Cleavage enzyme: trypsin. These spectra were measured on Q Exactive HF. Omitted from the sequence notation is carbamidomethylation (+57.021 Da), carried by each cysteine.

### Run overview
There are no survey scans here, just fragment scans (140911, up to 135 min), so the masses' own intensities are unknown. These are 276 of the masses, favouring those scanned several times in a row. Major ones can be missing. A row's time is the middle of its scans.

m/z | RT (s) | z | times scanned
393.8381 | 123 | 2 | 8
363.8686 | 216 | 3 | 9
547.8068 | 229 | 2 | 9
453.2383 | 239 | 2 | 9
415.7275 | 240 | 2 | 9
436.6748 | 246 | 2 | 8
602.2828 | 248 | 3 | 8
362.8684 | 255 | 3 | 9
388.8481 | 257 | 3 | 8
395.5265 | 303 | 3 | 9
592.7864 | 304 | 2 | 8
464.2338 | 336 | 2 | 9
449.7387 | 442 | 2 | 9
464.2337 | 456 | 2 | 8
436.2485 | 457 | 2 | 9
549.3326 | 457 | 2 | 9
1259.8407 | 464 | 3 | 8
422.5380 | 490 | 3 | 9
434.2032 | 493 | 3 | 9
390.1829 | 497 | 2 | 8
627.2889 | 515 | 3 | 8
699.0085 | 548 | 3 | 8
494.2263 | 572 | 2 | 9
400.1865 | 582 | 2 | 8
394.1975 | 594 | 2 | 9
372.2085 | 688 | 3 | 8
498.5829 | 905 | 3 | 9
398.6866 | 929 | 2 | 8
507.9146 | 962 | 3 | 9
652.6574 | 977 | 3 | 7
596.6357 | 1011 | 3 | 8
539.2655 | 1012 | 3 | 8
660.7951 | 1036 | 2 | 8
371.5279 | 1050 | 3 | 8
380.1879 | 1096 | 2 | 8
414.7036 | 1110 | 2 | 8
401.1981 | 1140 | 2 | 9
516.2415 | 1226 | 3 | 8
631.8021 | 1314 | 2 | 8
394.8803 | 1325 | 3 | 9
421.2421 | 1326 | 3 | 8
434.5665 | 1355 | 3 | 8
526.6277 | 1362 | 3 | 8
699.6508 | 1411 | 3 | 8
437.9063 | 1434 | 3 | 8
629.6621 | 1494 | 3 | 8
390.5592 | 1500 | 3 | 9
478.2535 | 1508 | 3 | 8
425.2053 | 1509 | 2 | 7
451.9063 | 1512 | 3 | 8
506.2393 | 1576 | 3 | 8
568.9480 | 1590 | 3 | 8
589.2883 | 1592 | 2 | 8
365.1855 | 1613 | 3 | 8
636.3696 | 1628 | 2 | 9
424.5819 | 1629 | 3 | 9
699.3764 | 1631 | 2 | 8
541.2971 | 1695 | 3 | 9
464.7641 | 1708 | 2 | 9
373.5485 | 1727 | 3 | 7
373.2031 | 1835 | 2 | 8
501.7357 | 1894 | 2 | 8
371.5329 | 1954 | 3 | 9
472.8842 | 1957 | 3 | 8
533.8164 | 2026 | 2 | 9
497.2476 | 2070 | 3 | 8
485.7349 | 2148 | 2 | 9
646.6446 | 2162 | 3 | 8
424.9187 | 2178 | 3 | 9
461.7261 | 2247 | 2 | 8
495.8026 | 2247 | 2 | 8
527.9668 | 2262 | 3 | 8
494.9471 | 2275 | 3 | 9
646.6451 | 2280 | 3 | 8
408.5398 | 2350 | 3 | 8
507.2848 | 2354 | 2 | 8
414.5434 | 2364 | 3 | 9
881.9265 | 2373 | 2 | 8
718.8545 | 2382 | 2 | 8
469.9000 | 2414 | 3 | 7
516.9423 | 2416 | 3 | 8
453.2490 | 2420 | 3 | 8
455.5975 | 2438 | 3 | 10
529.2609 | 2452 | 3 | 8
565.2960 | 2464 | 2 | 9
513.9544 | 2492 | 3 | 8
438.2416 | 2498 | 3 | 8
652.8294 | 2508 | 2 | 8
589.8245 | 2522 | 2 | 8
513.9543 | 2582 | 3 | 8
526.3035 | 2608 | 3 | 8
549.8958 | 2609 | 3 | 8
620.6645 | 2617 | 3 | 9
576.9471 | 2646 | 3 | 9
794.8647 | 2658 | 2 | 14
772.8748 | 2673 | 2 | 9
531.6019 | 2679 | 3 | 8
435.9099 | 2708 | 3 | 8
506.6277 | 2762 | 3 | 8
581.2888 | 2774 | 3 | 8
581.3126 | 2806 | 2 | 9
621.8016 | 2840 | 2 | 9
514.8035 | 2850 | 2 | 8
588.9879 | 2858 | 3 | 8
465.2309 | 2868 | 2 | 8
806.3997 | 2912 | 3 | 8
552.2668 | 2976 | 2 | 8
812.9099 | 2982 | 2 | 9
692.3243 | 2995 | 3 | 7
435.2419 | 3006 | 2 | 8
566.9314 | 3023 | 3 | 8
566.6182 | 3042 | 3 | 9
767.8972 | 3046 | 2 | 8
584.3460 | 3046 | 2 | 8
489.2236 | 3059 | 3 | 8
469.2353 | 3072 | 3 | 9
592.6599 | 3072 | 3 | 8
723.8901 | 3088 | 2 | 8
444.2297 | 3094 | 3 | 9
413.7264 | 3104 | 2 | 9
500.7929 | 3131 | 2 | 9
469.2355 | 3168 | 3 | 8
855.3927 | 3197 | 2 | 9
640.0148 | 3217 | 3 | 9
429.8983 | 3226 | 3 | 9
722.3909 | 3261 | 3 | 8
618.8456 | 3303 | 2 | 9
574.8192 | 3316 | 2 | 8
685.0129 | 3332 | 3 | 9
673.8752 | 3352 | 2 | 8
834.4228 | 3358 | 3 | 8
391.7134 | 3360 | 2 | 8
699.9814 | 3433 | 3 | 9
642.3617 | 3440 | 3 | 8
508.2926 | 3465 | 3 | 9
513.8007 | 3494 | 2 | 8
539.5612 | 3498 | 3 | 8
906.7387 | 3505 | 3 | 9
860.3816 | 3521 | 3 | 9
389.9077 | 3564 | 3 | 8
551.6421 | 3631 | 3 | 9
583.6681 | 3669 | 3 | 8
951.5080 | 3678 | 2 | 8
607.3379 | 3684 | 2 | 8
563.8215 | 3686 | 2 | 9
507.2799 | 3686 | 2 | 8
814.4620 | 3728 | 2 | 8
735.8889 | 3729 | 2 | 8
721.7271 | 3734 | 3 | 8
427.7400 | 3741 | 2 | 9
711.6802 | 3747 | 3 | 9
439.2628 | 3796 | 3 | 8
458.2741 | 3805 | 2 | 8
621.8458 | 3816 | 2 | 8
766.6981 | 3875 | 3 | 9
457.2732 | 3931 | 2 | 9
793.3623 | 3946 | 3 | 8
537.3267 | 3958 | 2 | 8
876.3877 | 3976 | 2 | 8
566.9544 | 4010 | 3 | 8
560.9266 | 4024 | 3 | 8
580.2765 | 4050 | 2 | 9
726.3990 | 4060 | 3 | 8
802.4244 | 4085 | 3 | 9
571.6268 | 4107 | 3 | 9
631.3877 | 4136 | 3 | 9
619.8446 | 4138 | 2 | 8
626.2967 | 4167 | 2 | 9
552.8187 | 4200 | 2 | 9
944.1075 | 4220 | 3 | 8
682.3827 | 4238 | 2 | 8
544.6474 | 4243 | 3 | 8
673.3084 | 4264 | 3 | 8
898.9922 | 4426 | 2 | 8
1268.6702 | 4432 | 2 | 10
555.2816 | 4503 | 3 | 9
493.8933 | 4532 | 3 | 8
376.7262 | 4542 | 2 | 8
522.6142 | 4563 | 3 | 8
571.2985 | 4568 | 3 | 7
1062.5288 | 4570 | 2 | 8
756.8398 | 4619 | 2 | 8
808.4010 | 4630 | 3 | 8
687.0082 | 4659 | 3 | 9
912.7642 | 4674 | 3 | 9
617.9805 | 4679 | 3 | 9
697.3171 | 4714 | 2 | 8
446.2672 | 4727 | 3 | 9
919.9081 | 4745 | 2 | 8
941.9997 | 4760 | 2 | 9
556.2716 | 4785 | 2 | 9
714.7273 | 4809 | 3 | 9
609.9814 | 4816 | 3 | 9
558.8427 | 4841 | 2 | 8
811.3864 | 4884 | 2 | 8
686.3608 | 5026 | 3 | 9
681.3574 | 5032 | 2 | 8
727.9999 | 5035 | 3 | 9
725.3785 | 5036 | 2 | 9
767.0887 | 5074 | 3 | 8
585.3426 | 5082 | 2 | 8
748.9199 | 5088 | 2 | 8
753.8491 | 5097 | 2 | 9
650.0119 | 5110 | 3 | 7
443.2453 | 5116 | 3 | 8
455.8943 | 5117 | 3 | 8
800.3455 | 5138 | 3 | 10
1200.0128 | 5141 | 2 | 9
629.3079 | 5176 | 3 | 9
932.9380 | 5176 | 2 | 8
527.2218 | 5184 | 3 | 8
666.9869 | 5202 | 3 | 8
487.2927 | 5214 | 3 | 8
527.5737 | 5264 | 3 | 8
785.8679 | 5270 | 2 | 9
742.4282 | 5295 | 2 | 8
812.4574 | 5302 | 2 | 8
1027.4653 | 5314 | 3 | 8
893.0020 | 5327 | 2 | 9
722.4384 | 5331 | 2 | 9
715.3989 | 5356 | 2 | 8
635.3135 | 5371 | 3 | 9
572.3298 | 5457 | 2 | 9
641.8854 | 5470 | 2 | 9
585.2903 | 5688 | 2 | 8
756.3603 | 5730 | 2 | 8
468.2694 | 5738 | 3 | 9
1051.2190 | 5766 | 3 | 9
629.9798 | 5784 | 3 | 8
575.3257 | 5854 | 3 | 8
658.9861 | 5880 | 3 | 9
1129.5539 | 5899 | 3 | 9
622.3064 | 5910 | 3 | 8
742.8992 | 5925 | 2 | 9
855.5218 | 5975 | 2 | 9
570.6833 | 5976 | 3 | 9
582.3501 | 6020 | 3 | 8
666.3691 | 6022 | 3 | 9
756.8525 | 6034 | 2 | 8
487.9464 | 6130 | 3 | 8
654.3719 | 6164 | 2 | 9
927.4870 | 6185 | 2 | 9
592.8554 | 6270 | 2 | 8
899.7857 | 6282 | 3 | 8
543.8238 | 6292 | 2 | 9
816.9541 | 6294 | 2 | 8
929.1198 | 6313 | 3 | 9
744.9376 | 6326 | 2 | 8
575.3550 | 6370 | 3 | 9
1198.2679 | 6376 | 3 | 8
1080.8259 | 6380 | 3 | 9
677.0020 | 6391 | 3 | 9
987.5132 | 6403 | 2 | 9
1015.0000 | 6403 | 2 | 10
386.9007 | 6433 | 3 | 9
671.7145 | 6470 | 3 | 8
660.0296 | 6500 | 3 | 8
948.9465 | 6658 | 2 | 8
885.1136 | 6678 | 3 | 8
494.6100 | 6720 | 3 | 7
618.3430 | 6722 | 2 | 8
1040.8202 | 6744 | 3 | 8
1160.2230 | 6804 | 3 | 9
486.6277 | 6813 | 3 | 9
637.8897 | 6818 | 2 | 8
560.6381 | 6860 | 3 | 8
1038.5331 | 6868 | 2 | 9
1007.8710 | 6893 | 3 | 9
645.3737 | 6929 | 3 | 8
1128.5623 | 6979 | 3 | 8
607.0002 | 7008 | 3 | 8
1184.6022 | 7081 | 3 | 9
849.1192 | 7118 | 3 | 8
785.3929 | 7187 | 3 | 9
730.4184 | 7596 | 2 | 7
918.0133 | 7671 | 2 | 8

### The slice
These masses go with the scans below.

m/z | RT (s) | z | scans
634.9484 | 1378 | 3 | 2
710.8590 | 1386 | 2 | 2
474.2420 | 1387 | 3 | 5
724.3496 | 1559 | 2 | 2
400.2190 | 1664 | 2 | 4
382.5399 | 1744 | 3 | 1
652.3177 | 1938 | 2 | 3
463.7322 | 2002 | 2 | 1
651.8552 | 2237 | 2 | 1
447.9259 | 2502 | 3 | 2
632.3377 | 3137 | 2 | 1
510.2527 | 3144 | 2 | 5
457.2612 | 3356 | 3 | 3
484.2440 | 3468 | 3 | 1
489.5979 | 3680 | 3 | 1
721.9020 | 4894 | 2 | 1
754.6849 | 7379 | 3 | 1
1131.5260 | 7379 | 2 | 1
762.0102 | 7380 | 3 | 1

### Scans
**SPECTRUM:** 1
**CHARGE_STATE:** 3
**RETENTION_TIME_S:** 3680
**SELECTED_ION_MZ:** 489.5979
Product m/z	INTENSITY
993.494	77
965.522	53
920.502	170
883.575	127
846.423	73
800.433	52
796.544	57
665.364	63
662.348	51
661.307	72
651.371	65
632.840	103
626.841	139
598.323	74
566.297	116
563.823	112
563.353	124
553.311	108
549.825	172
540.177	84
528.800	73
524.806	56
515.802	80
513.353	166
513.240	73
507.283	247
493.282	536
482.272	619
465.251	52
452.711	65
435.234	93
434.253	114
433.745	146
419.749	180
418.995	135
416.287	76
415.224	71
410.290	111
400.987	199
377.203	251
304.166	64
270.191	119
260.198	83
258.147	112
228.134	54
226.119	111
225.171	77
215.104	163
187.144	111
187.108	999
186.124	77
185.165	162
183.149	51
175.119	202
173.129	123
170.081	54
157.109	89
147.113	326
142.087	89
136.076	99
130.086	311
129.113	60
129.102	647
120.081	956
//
Assignments: 147.11 is y1 | 260.20 is y2 | 416.29 is y4 | 563.35 is y5 | 920.50 is y8 | 524.81 is y9^2+ | 553.31 is y10^2+ | 626.84 is y11^2+ | 215.10 is b2 | 452.71 is b8^2+ | 129.10 is y1-H2O | 130.09 is y1-NH3 | 187.11 is a2 | 304.17 is VFG internal | 120.08 is imm F | 136.08 is imm Y
Call: DVFGKGYHFGVLK
Probability correct: 99%

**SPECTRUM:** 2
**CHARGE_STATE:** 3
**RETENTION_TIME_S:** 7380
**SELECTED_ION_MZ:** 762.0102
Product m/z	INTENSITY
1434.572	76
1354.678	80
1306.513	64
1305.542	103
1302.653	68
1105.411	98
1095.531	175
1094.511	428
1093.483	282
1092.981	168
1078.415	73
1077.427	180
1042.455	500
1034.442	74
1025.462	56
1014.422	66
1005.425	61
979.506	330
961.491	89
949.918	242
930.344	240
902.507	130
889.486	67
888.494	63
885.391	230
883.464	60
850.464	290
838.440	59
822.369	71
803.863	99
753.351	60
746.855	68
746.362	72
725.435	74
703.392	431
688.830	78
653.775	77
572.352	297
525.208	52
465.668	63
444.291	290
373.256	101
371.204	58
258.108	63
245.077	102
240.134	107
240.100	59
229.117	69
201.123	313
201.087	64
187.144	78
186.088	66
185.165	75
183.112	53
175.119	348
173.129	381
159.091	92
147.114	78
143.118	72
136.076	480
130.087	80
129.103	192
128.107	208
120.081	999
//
Assignments: 175.12 is y1 | 373.26 is y3 | 444.29 is y4 | 572.35 is y5 | 703.39 is y6 | 850.46 is y7 | 979.51 is y8 | 1094.51 is y9 | 1354.68 is y11 | 746.36 is y12^2+ | 803.86 is y13^2+ | 885.39 is y14^2+ | 949.92 is y15^2+ | 1042.46 is y17^2+ | 1092.98 is y18^2+ | 201.12 is b2 | 930.34 is b8 | 1077.43 is b9 | 1305.54 is b11 | 1434.57 is b12 | 961.49 is y8-H2O | 1005.43 is y16-NH3^2+ | 183.11 is b2-H2O | 240.13 is b3-H2O | 173.13 is a2 | 186.09 is GQ internal | 229.12 is ID internal | 240.10 is QE-H2O internal | 245.08 is DE internal | 258.11 is QE internal | 120.08 is imm F | 136.08 is imm Y | 1093.48 is y18^2+ isotope
Call: VTGQEYDDFIDEFMQAVVR with a sodium ion in place of a proton (+21.982 Da); the site is not settled
Probability correct: 90%

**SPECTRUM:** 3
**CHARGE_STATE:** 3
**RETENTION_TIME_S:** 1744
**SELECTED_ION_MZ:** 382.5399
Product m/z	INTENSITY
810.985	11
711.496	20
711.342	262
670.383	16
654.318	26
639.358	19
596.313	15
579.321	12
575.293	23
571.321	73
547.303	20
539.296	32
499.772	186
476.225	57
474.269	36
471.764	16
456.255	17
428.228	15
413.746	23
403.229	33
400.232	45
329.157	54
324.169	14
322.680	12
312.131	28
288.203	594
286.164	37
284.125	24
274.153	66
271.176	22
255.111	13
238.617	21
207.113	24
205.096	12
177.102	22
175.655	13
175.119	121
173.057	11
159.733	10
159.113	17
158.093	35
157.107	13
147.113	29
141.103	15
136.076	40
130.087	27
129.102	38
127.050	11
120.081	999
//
Assignments: 175.12 is y1 | 288.20 is y2 | 403.23 is y3 | 474.27 is y4 | 571.32 is y5 | 286.16 is y5^2+ | 670.38 is y6 | 413.75 is y7^2+ | 499.77 is y9^2+ | 205.10 is b2 | 476.23 is b4 | 238.62 is b4^2+ | 575.29 is b5 | 157.11 is y1-H2O | 158.09 is y1-NH3 | 271.18 is y2-NH3 | 456.26 is y4-H2O | 177.10 is a2 | 173.06 is GD internal | 284.13 is PAD internal | 329.16 is GDR internal | 428.23 is GDRV internal | 120.08 is imm F
Call: FGDRVPADIR
Probability correct: 99%

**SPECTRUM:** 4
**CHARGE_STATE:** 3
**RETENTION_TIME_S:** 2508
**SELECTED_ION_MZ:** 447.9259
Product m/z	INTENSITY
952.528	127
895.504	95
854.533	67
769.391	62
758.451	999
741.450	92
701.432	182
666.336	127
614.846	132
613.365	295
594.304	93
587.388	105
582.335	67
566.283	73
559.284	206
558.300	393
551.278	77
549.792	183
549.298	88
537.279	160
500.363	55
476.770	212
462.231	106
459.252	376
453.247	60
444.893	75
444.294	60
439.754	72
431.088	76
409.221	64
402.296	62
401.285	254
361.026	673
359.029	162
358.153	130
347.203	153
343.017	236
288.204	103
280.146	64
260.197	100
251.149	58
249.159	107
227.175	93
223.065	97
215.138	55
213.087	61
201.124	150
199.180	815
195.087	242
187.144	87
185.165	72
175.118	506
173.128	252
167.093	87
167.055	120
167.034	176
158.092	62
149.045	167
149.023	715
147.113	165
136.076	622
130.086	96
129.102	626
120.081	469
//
Assignments: 175.12 is y1 | 288.20 is y2 | 401.29 is y3 | 500.36 is y4 | 587.39 is y5 | 701.43 is y6 | 758.45 is y7 | 895.50 is y8 | 952.53 is y9 | 476.77 is y9^2+ | 558.30 is y10^2+ | 614.85 is y11^2+ | 227.18 is b2 | 158.09 is y1-NH3 | 439.75 is y8-NH3^2+ | 549.30 is y10-H2O^2+ | 549.79 is y10-NH3^2+ | 199.18 is a2 | 167.09 is GH-CO internal | 195.09 is GH internal | 358.15 is YGH internal | 136.08 is imm Y
Call: LLYGHGNSVIIR
Probability correct: 99%

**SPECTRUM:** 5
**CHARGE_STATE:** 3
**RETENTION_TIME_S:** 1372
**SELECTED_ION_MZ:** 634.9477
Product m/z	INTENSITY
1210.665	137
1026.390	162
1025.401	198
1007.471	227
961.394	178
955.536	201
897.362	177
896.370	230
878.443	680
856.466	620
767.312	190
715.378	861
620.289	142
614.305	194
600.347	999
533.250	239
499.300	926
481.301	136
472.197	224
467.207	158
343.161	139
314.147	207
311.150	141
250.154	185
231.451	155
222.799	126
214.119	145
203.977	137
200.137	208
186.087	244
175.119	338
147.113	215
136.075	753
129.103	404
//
Assignments: 175.12 is y1 | 499.30 is y4 | 250.15 is y4^2+ | 600.35 is y5 | 715.38 is y6 | 878.44 is y7 | 1007.47 is y8 | 533.25 is b4 | 620.29 is b5 | 767.31 is b6 | 896.37 is b7 | 1025.40 is b8 | 136.08 is imm Y
Call: QRTM(ox)SM(ox)EEYDTPNLR
Probability correct: 99%

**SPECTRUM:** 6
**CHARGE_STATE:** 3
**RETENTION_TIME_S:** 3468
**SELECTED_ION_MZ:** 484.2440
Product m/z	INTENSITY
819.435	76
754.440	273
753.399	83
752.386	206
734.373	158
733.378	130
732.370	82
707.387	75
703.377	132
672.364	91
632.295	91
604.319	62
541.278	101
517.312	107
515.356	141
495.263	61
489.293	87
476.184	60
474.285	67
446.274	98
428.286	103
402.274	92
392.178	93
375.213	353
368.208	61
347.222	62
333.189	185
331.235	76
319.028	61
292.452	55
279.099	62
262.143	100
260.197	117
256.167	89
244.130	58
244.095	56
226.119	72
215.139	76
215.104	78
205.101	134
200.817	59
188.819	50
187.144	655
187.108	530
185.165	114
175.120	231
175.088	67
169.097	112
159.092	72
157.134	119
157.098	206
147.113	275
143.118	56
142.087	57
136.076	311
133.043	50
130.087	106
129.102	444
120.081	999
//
Assignments: 147.11 is y1 | 260.20 is y2 | 331.24 is y3 | 428.29 is y4 | 672.36 is y6 | 819.44 is y7 | 375.21 is b3 | 632.30 is b5 | 129.10 is y1-H2O | 130.09 is y1-NH3 | 347.22 is a3 | 120.08 is imm F | 133.04 is imm C(cam)
Call: RAFPCFDEPALK
Probability correct: 90%

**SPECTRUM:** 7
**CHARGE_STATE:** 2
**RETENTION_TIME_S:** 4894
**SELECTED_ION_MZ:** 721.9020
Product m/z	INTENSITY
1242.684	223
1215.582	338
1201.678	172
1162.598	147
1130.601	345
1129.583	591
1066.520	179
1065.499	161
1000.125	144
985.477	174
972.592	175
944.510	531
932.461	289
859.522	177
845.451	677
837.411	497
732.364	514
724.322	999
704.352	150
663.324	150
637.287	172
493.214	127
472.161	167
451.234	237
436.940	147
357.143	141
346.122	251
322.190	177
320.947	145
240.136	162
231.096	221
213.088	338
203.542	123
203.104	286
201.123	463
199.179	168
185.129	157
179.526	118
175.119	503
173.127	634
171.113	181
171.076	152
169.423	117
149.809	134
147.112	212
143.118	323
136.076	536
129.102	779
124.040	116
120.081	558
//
Assignments: 175.12 is y1 | 732.36 is y7 | 845.45 is y8 | 944.51 is y9 | 1129.58 is y11 | 1242.68 is y12 | 201.12 is b2 | 173.13 is a2
Call: SIIGQVLSQEAAAR
Probability correct: 90%

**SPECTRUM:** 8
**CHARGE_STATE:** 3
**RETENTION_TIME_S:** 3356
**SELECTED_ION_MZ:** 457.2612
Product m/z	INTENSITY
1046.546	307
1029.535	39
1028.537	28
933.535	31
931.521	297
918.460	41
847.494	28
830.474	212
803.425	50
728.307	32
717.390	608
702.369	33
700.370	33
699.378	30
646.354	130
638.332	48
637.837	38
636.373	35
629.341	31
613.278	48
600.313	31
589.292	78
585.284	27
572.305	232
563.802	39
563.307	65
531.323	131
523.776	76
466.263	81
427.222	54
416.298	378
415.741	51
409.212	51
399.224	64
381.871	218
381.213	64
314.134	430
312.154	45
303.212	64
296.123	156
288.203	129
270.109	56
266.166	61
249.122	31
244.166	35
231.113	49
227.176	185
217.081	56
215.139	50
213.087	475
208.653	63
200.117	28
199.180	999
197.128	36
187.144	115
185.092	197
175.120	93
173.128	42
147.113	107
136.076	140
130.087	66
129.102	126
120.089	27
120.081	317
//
Assignments: 147.11 is y1 | 303.21 is y2 | 416.30 is y3 | 208.65 is y3^2+ | 531.32 is y4 | 266.17 is y4^2+ | 646.35 is y5 | 717.39 is y6 | 830.47 is y7 | 415.74 is y7^2+ | 931.52 is y8 | 466.26 is y8^2+ | 1046.55 is y9 | 523.78 is y9^2+ | 572.31 is y10^2+ | 381.87 is y10^3+ | 227.18 is b2 | 129.10 is y1-H2O | 130.09 is y1-NH3 | 699.38 is y6-H2O | 700.37 is y6-NH3 | 1028.54 is y9-H2O | 199.18 is a2 | 185.09 is PD-CO internal | 187.14 is TI-CO internal | 197.13 is TI-H2O internal | 213.09 is PD internal | 215.14 is TI internal | 217.08 is DT internal | 296.12 is PDT-H2O internal | 314.13 is PDT internal | 427.22 is IPDT internal
Call: LIPDTIADDIRK
Probability correct: 99%

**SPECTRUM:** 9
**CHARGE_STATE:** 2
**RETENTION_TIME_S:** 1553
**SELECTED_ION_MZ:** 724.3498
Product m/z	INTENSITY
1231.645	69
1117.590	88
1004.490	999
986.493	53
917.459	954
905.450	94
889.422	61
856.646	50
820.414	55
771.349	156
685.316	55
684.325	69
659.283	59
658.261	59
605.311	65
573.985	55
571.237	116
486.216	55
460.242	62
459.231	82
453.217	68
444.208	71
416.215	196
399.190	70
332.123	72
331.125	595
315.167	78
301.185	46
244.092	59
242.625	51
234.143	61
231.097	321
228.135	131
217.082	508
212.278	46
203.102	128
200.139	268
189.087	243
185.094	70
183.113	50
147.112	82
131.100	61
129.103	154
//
Assignments: 147.11 is y1 | 234.14 is y2 | 605.31 is y5 | 820.41 is y7 | 917.46 is y8 | 459.23 is y8^2+ | 1004.49 is y9 | 1117.59 is y10 | 217.08 is b2 | 331.13 is b3 | 444.21 is b4 | 129.10 is y1-H2O | 986.49 is y9-H2O | 189.09 is a2 | 416.22 is a4 | 185.09 is SP internal | 200.14 is NI-CO internal | 228.14 is NI internal | 244.09 is EN internal | 315.17 is NIS internal | 571.24 is PSQEE internal
Call: SENISPSQEELSK
Probability correct: 99%

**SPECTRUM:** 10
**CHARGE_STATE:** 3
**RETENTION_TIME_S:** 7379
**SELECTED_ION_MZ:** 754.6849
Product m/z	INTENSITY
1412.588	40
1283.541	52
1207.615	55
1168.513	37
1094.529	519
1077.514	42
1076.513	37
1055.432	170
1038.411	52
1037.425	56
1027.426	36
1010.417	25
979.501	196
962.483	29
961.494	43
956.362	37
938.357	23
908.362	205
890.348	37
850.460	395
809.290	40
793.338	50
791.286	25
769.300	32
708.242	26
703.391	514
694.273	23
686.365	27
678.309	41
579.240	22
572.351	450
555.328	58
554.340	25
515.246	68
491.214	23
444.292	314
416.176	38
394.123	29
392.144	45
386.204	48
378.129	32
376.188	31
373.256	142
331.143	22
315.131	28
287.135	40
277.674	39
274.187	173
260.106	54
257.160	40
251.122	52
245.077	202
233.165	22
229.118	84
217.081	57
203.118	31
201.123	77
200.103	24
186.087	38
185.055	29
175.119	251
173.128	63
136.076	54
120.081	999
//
Relative to scan 2, the neutral mass is about 21.98 Da lighter. Shared peaks include scan 2's y1, y3, y4, y5, y6, y7, y8 and y9. Moved by the same mass: scan 2's b8 to 908.36, b9 to 1055.43, b11 to 1283.54, b12 to 1412.59.
Assignments: 175.12 is y1 | 274.19 is y2 | 373.26 is y3 | 444.29 is y4 | 572.35 is y5 | 703.39 is y6 | 850.46 is y7 | 979.50 is y8 | 1094.53 is y9 | 1207.62 is y10 | 201.12 is b2 | 386.20 is b4 | 515.25 is b5 | 678.31 is b6 | 793.34 is b7 | 908.36 is b8 | 1055.43 is b9 | 1168.51 is b10 | 1283.54 is b11 | 1412.59 is b12 | 257.16 is y2-NH3 | 555.33 is y5-NH3 | 686.37 is y6-NH3 | 961.49 is y8-H2O | 962.48 is y8-NH3 | 1076.51 is y9-H2O | 890.35 is b8-H2O | 1037.43 is b9-H2O | 1038.41 is b9-NH3 | 173.13 is a2 | 186.09 is GQ internal | 200.10 is QA internal | 217.08 is DE-CO internal | 229.12 is ID internal | 245.08 is DE internal | 260.11 is MQ internal | 287.14 is TGQ internal | 315.13 is GQE internal | 331.14 is MQA internal | 376.19 is DFI internal | 378.13 is DDF internal | 392.14 is DEF internal | 394.12 is YDD internal | 416.18 is TGQE internal | 491.21 is DDFI internal | 120.08 is imm F | 136.08 is imm Y | 1077.51 is y9-H2O isotope
Call: VTGQEYDDFIDEFMQAVVR
Probability correct: 99%

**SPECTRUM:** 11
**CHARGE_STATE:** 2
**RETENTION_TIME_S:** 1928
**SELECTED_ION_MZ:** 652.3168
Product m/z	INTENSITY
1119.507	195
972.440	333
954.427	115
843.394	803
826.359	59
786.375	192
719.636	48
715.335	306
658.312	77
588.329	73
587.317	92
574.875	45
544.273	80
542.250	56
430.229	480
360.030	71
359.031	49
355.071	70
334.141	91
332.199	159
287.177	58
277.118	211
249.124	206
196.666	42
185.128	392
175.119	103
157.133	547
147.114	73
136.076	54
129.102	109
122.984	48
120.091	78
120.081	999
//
Assignments: 147.11 is y1 | 430.23 is y4 | 544.27 is y5 | 658.31 is y6 | 715.34 is y7 | 786.38 is y8 | 843.39 is y9 | 972.44 is y10 | 1119.51 is y11 | 185.13 is b2 | 332.20 is b3 | 129.10 is y1-H2O | 826.36 is y9-NH3 | 954.43 is b10-NH3 | 157.13 is a2 | 249.12 is FE-CO internal | 277.12 is FE internal | 334.14 is FEG internal | 120.08 is imm F
Call: ALFEGAGNNPGEK
Probability correct: 99%

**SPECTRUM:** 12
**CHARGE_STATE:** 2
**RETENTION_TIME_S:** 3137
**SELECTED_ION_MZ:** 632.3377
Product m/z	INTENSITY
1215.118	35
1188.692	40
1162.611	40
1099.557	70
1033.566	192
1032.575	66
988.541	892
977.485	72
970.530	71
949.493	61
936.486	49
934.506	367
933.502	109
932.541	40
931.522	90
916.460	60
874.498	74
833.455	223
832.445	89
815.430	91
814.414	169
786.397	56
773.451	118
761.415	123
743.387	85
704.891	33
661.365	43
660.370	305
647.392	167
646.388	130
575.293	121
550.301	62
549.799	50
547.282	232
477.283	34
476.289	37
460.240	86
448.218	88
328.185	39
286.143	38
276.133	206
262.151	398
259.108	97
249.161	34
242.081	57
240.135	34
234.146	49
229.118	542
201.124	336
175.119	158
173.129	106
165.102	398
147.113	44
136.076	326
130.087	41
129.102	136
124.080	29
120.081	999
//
Assignments: 175.12 is y1 | 262.15 is y2 | 448.22 is y4 | 547.28 is y5 | 660.37 is y6 | 773.45 is y7 | 874.50 is y8 | 931.52 is y9 | 988.54 is y10 | 276.13 is b2 | 970.53 is y10-H2O | 549.80 is y11-H2O^2+ | 259.11 is b2-NH3 | 120.08 is imm F | 550.30 is y11-H2O^2+ isotope
Call: FQGGTILVADSR
Probability correct: 99%

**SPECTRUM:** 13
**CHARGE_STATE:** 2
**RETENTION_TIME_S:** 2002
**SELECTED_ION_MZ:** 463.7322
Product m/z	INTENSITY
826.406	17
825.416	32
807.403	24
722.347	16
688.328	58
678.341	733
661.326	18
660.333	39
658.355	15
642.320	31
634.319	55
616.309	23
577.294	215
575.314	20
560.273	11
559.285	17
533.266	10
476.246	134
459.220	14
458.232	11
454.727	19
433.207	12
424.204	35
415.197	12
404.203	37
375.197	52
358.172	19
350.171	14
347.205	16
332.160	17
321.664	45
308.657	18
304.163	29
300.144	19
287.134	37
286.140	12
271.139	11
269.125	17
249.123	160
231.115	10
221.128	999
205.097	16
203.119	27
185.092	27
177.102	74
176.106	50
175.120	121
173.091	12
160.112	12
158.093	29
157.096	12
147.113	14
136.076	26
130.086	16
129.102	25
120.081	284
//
Assignments: 175.12 is y1 | 304.16 is y2 | 375.20 is y3 | 476.25 is y4 | 577.29 is y5 | 678.34 is y6 | 825.42 is y7 | 249.12 is b2 | 350.17 is b3 | 158.09 is y1-NH3 | 287.13 is y2-NH3 | 358.17 is y3-NH3 | 458.23 is y4-H2O | 459.22 is y4-NH3 | 559.29 is y5-H2O | 560.27 is y5-NH3 | 660.33 is y6-H2O | 807.40 is y7-H2O | 404.20 is y7-H2O^2+ | 231.12 is b2-H2O | 332.16 is b3-H2O | 433.21 is b4-H2O | 221.13 is a2 | 454.73 is parent-H2O^2+ | 173.09 is TA internal | 120.08 is imm F
Call: TFTTTAER
Probability correct: 99%

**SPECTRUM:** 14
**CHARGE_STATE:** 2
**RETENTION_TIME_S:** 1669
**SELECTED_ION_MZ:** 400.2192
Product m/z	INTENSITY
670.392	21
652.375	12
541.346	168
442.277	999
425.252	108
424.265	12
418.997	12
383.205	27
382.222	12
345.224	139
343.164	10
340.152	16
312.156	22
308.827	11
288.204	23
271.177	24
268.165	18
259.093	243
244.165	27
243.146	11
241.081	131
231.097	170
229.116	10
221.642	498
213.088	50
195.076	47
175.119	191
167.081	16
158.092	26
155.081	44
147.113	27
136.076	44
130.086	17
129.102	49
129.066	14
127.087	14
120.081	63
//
Assignments: 175.12 is y1 | 288.20 is y2 | 345.22 is y3 | 442.28 is y4 | 221.64 is y4^2+ | 541.35 is y5 | 271.18 is y5^2+ | 670.39 is y6 | 259.09 is b2 | 158.09 is y1-NH3 | 424.27 is y4-H2O | 425.25 is y4-NH3 | 652.38 is y6-H2O | 241.08 is b2-H2O | 340.15 is b3-H2O | 231.10 is a2 | 127.09 is PG-CO internal | 155.08 is PG internal | 268.17 is PGL internal
Call: EEVPGLR
Probability correct: 98%

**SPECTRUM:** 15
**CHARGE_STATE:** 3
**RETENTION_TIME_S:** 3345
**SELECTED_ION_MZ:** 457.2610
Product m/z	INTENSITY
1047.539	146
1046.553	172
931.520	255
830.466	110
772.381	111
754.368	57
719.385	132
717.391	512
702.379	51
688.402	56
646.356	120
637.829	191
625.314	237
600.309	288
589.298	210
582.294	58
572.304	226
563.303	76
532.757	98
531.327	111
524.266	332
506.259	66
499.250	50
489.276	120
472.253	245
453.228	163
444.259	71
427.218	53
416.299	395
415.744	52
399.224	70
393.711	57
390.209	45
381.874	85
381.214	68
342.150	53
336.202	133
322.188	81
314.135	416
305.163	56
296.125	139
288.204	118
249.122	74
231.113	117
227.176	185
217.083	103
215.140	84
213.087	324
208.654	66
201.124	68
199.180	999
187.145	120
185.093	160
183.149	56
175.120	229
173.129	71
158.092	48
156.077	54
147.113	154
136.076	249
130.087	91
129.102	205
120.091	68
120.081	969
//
Same precursor as scan 8 and at about the same time. Shared peaks include that scan's y5, y6, y7, y7^2+, y8, y9, y10^2+ and y10^3+.
Assignments: 147.11 is y1 | 416.30 is y3 | 208.65 is y3^2+ | 531.33 is y4 | 646.36 is y5 | 717.39 is y6 | 830.47 is y7 | 415.74 is y7^2+ | 931.52 is y8 | 1046.55 is y9 | 572.30 is y10^2+ | 381.87 is y10^3+ | 227.18 is b2 | 129.10 is y1-H2O | 130.09 is y1-NH3 | 563.30 is y10-H2O^2+ | 199.18 is a2 | 296.13 is PDT-H2O internal | 314.14 is PDT internal | 427.22 is IPDT internal
Call: LIPDTIADDIRK
Probability correct: 99%
Probably mixed in: RVSEQFTAMFR (3+), giving 175.12 is y1 | 322.19 is y2 | 453.23 is y3 | 472.25 is b4 | 524.27 is y4 | 600.31 is b5 | 625.31 is y5 | 772.38 is y6

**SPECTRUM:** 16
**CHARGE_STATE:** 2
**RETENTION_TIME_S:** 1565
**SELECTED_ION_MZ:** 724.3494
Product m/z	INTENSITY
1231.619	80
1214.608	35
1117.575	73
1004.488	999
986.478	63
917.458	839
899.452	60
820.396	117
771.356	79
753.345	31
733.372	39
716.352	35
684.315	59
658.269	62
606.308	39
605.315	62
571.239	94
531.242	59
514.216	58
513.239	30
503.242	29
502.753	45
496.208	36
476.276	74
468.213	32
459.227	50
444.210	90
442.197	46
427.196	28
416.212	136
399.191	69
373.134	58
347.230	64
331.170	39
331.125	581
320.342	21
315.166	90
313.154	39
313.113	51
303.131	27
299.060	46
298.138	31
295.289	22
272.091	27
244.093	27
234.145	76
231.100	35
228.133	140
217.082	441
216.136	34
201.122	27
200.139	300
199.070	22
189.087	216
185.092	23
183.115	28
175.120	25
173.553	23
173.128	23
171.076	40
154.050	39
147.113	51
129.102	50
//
The same precursor as scan 9 and at about the same time. The peaks in common include that scan's b3, b4, y1, y2, y5, y8, y9 and y10.
Assignments: 147.11 is y1 | 234.15 is y2 | 347.23 is y3 | 476.28 is y4 | 605.32 is y5 | 733.37 is y6 | 917.46 is y8 | 1004.49 is y9 | 502.75 is y9^2+ | 1117.58 is y10 | 1231.62 is y11 | 217.08 is b2 | 331.13 is b3 | 444.21 is b4 | 531.24 is b5 | 129.10 is y1-H2O | 216.14 is y2-H2O | 716.35 is y6-NH3 | 899.45 is y8-H2O | 986.48 is y9-H2O | 199.07 is b2-H2O | 313.11 is b3-H2O | 514.22 is b5-NH3 | 189.09 is a2 | 303.13 is a3 | 416.21 is a4 | 173.13 is IS-CO internal | 183.12 is IS-H2O internal | 185.09 is SP internal | 200.14 is NI-CO internal | 201.12 is IS internal | 228.13 is NI internal | 244.09 is EN internal | 313.15 is PSQ internal | 315.17 is NIS internal | 442.20 is PSQE internal | 571.24 is PSQEE internal
Call: SENISPSQEELSK
Probability correct: 99%

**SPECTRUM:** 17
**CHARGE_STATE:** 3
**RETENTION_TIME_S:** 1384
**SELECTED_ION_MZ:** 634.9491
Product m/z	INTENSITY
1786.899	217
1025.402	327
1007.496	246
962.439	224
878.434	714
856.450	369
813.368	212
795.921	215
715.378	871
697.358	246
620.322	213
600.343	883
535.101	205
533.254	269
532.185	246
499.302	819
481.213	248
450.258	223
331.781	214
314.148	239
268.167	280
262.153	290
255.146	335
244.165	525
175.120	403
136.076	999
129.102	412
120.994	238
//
Same precursor as scan 5 and at about the same time. The peaks in common include that scan's b4, b8, y1, y4, y5, y6 and y7.
Assignments: 175.12 is y1 | 499.30 is y4 | 600.34 is y5 | 715.38 is y6 | 878.43 is y7 | 1007.50 is y8 | 533.25 is b4 | 1025.40 is b8 | 697.36 is y6-H2O | 136.08 is imm Y
Call: QRTM(ox)SM(ox)EEYDTPNLR
Probability correct: 99%

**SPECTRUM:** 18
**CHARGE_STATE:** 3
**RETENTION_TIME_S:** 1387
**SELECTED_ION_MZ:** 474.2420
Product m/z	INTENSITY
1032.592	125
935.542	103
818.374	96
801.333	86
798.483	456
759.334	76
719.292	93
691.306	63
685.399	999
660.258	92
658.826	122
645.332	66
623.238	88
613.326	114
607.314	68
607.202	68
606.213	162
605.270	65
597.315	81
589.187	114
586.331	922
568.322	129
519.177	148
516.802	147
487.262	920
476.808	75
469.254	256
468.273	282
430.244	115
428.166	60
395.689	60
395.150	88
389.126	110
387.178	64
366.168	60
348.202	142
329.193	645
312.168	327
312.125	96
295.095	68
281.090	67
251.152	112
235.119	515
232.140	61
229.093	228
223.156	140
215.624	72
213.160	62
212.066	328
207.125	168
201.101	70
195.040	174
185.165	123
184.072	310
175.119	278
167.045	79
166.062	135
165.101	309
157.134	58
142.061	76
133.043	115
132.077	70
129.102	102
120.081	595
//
Assignments: 175.12 is y1 | 232.14 is y2 | 329.19 is y3 | 165.10 is y3^2+ | 430.24 is y4 | 215.62 is y4^2+ | 487.26 is y5 | 586.33 is y6 | 685.40 is y7 | 798.48 is y8 | 935.54 is y9 | 468.27 is y9^2+ | 1032.59 is y10 | 516.80 is y10^2+ | 229.09 is b2 | 389.13 is b3 | 623.24 is b5 | 312.13 is b5^2+ | 312.17 is y3-NH3 | 469.25 is y5-H2O | 568.32 is y6-H2O | 212.07 is b2-NH3 | 606.21 is b5-NH3 | 719.29 is b6-NH3 | 201.10 is a2 | 185.17 is IV-CO internal | 207.13 is PH-CO internal | 213.16 is IV internal | 223.16 is HI-CO internal | 235.12 is PH internal | 251.15 is HI internal | 348.20 is PHI internal | 395.15 is CPH internal | 133.04 is imm C(cam)
Call: NNCPHIVVGTPGR
Probability correct: 99%

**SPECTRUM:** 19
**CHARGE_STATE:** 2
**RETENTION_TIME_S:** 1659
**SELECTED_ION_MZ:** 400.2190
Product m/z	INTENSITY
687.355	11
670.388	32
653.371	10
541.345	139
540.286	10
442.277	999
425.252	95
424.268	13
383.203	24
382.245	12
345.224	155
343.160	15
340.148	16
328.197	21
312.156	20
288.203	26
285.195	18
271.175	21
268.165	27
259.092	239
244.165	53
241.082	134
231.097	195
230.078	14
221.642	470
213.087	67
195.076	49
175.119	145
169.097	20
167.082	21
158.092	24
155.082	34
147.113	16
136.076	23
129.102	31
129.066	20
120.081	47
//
Same precursor as scan 14 and at about the same time. The peaks in common include scan 14's y1, y2, y3, y4, y4^2+, y5, y5^2+ and y6.
Assignments: 175.12 is y1 | 288.20 is y2 | 345.22 is y3 | 442.28 is y4 | 221.64 is y4^2+ | 541.35 is y5 | 271.18 is y5^2+ | 670.39 is y6 | 259.09 is b2 | 158.09 is y1-NH3 | 328.20 is y3-NH3 | 424.27 is y4-H2O | 425.25 is y4-NH3 | 241.08 is b2-H2O | 340.15 is b3-H2O | 231.10 is a2 | 155.08 is PG internal | 268.17 is PGL internal
Call: EEVPGLR
Probability correct: 99%

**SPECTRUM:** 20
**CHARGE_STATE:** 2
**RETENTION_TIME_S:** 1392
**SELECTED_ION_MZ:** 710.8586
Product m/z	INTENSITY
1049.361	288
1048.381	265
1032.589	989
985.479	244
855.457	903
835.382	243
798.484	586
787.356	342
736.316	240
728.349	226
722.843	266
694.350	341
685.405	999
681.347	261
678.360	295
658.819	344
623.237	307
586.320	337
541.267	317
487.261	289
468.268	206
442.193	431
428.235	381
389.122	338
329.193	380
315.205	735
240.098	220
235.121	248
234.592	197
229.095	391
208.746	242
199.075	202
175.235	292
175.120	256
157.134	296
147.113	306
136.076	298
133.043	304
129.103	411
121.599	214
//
The same neutral mass as scan 18, in a different charge state and at about the same time. Recurring here: that scan's y1, y3, y5, y6, y7, y8, y9^2+ and y10.
Assignments: 175.12 is y1 | 329.19 is y3 | 487.26 is y5 | 586.32 is y6 | 685.41 is y7 | 798.48 is y8 | 468.27 is y9^2+ | 1032.59 is y10 | 229.10 is b2 | 389.12 is b3 | 623.24 is b5 | 736.32 is b6 | 835.38 is b7 | 133.04 is imm C(cam)
Call: NNCPHIVVGTPGR
Probability correct: 99%

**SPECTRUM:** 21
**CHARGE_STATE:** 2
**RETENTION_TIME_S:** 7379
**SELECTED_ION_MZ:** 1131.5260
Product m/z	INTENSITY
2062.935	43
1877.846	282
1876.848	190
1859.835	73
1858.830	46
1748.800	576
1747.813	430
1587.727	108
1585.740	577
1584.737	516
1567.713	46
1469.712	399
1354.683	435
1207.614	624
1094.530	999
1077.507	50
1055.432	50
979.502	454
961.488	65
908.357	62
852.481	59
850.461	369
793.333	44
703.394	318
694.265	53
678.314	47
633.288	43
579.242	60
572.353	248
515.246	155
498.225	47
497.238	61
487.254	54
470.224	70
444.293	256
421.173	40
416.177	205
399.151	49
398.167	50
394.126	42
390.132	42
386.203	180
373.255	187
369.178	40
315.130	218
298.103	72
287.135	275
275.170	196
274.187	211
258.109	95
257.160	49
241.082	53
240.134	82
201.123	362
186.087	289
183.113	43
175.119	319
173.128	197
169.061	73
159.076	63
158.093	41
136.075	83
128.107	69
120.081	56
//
Same neutral mass as scan 10, in a different charge state and at about the same time. Shared peaks include scan 10's y3, y4, y5, y6, y7, y8, y9 and y10.
Assignments: 175.12 is y1 | 274.19 is y2 | 373.26 is y3 | 444.29 is y4 | 572.35 is y5 | 703.39 is y6 | 850.46 is y7 | 979.50 is y8 | 1094.53 is y9 | 1207.61 is y10 | 1354.68 is y11 | 1469.71 is y12 | 1584.74 is y13 | 1747.81 is y14 | 1876.85 is y15 | 201.12 is b2 | 386.20 is b4 | 515.25 is b5 | 678.31 is b6 | 793.33 is b7 | 908.36 is b8 | 1055.43 is b9 | 158.09 is y1-NH3 | 257.16 is y2-NH3 | 961.49 is y8-H2O | 1077.51 is y9-NH3 | 1567.71 is y13-NH3 | 1858.83 is y15-H2O | 183.11 is b2-H2O | 240.13 is b3-H2O | 369.18 is b4-NH3 | 497.24 is b5-H2O | 498.23 is b5-NH3 | 173.13 is a2 | 487.25 is a5 | 159.08 is TG internal | 186.09 is GQ internal | 258.11 is QE internal | 287.14 is TGQ internal | 315.13 is GQE internal | 394.13 is YDD internal | 416.18 is TGQE internal | 421.17 is QEY internal | 120.08 is imm F | 136.08 is imm Y | 1585.74 is y13 isotope | 1859.84 is y15-H2O isotope | 1877.85 is y15 isotope
Call: VTGQEYDDFIDEFMQAVVR
Probability correct: 99%

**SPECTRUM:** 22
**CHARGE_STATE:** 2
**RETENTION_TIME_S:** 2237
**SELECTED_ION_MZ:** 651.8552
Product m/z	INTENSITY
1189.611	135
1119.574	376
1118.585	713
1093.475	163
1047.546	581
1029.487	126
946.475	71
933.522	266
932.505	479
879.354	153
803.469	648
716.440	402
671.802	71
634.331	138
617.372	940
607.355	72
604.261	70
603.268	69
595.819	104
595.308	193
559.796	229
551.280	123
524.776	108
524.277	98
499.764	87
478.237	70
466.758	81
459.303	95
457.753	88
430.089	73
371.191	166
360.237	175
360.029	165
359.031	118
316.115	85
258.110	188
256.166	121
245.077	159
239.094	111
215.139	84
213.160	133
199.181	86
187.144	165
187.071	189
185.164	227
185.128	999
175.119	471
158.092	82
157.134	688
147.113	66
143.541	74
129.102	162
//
Assignments: 175.12 is y1 | 360.24 is y3 | 459.30 is y4 | 617.37 is y6 | 716.44 is y7 | 803.47 is y8 | 932.51 is y9 | 466.76 is y9^2+ | 1047.55 is y10 | 524.28 is y10^2+ | 1118.59 is y11 | 559.80 is y11^2+ | 1189.61 is y12 | 595.31 is y12^2+ | 185.13 is b2 | 256.17 is b3 | 371.19 is b4 | 158.09 is y1-NH3 | 457.75 is y9-H2O^2+ | 551.28 is y11-NH3^2+ | 157.13 is a2 | 187.07 is AD internal | 245.08 is DE internal | 258.11 is AAD internal | 316.12 is ADE internal | 524.78 is y10^2+ isotope
Call: LAADESVGTVGKR
Probability correct: 99%

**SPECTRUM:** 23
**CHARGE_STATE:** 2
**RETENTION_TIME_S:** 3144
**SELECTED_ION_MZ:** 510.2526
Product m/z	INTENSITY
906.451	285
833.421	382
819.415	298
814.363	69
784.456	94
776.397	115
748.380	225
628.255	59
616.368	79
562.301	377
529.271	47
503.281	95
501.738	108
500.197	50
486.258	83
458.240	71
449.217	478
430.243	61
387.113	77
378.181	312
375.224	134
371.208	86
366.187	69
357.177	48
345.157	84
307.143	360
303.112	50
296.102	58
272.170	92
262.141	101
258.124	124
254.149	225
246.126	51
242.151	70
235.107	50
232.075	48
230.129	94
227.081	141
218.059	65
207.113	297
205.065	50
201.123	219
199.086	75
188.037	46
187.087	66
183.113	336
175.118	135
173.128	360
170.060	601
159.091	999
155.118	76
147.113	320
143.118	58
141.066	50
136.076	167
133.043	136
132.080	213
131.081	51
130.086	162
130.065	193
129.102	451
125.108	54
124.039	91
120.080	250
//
Assignments: no assignments
Call: none found

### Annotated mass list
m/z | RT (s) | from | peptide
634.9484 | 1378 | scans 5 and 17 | QRTM(ox)SM(ox)EEYDTPNLR
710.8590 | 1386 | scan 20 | NNCPHIVVGTPGR
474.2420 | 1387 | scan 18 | NNCPHIVVGTPGR
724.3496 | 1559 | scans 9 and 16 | SENISPSQEELSK
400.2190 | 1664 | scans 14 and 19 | EEVPGLR
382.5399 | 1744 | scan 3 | FGDRVPADIR
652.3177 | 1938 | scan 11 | ALFEGAGNNPGEK
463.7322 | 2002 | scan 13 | TFTTTAER
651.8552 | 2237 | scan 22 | LAADESVGTVGKR
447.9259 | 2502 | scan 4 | LLYGHGNSVIIR
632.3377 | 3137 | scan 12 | FQGGTILVADSR
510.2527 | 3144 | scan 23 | no label
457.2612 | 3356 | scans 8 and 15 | LIPDTIADDIRK
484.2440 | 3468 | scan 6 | RAFPCFDEPALK
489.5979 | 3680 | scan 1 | DVFGKGYHFGVLK
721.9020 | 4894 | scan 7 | SIIGQVLSQEAAAR
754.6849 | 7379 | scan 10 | VTGQEYDDFIDEFMQAVVR
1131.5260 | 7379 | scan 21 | VTGQEYDDFIDEFMQAVVR
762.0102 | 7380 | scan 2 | VTGQEYDDFIDEFMQAVVR and a sodium ion in place of a proton (+21.982 Da), position not fixed by the fragments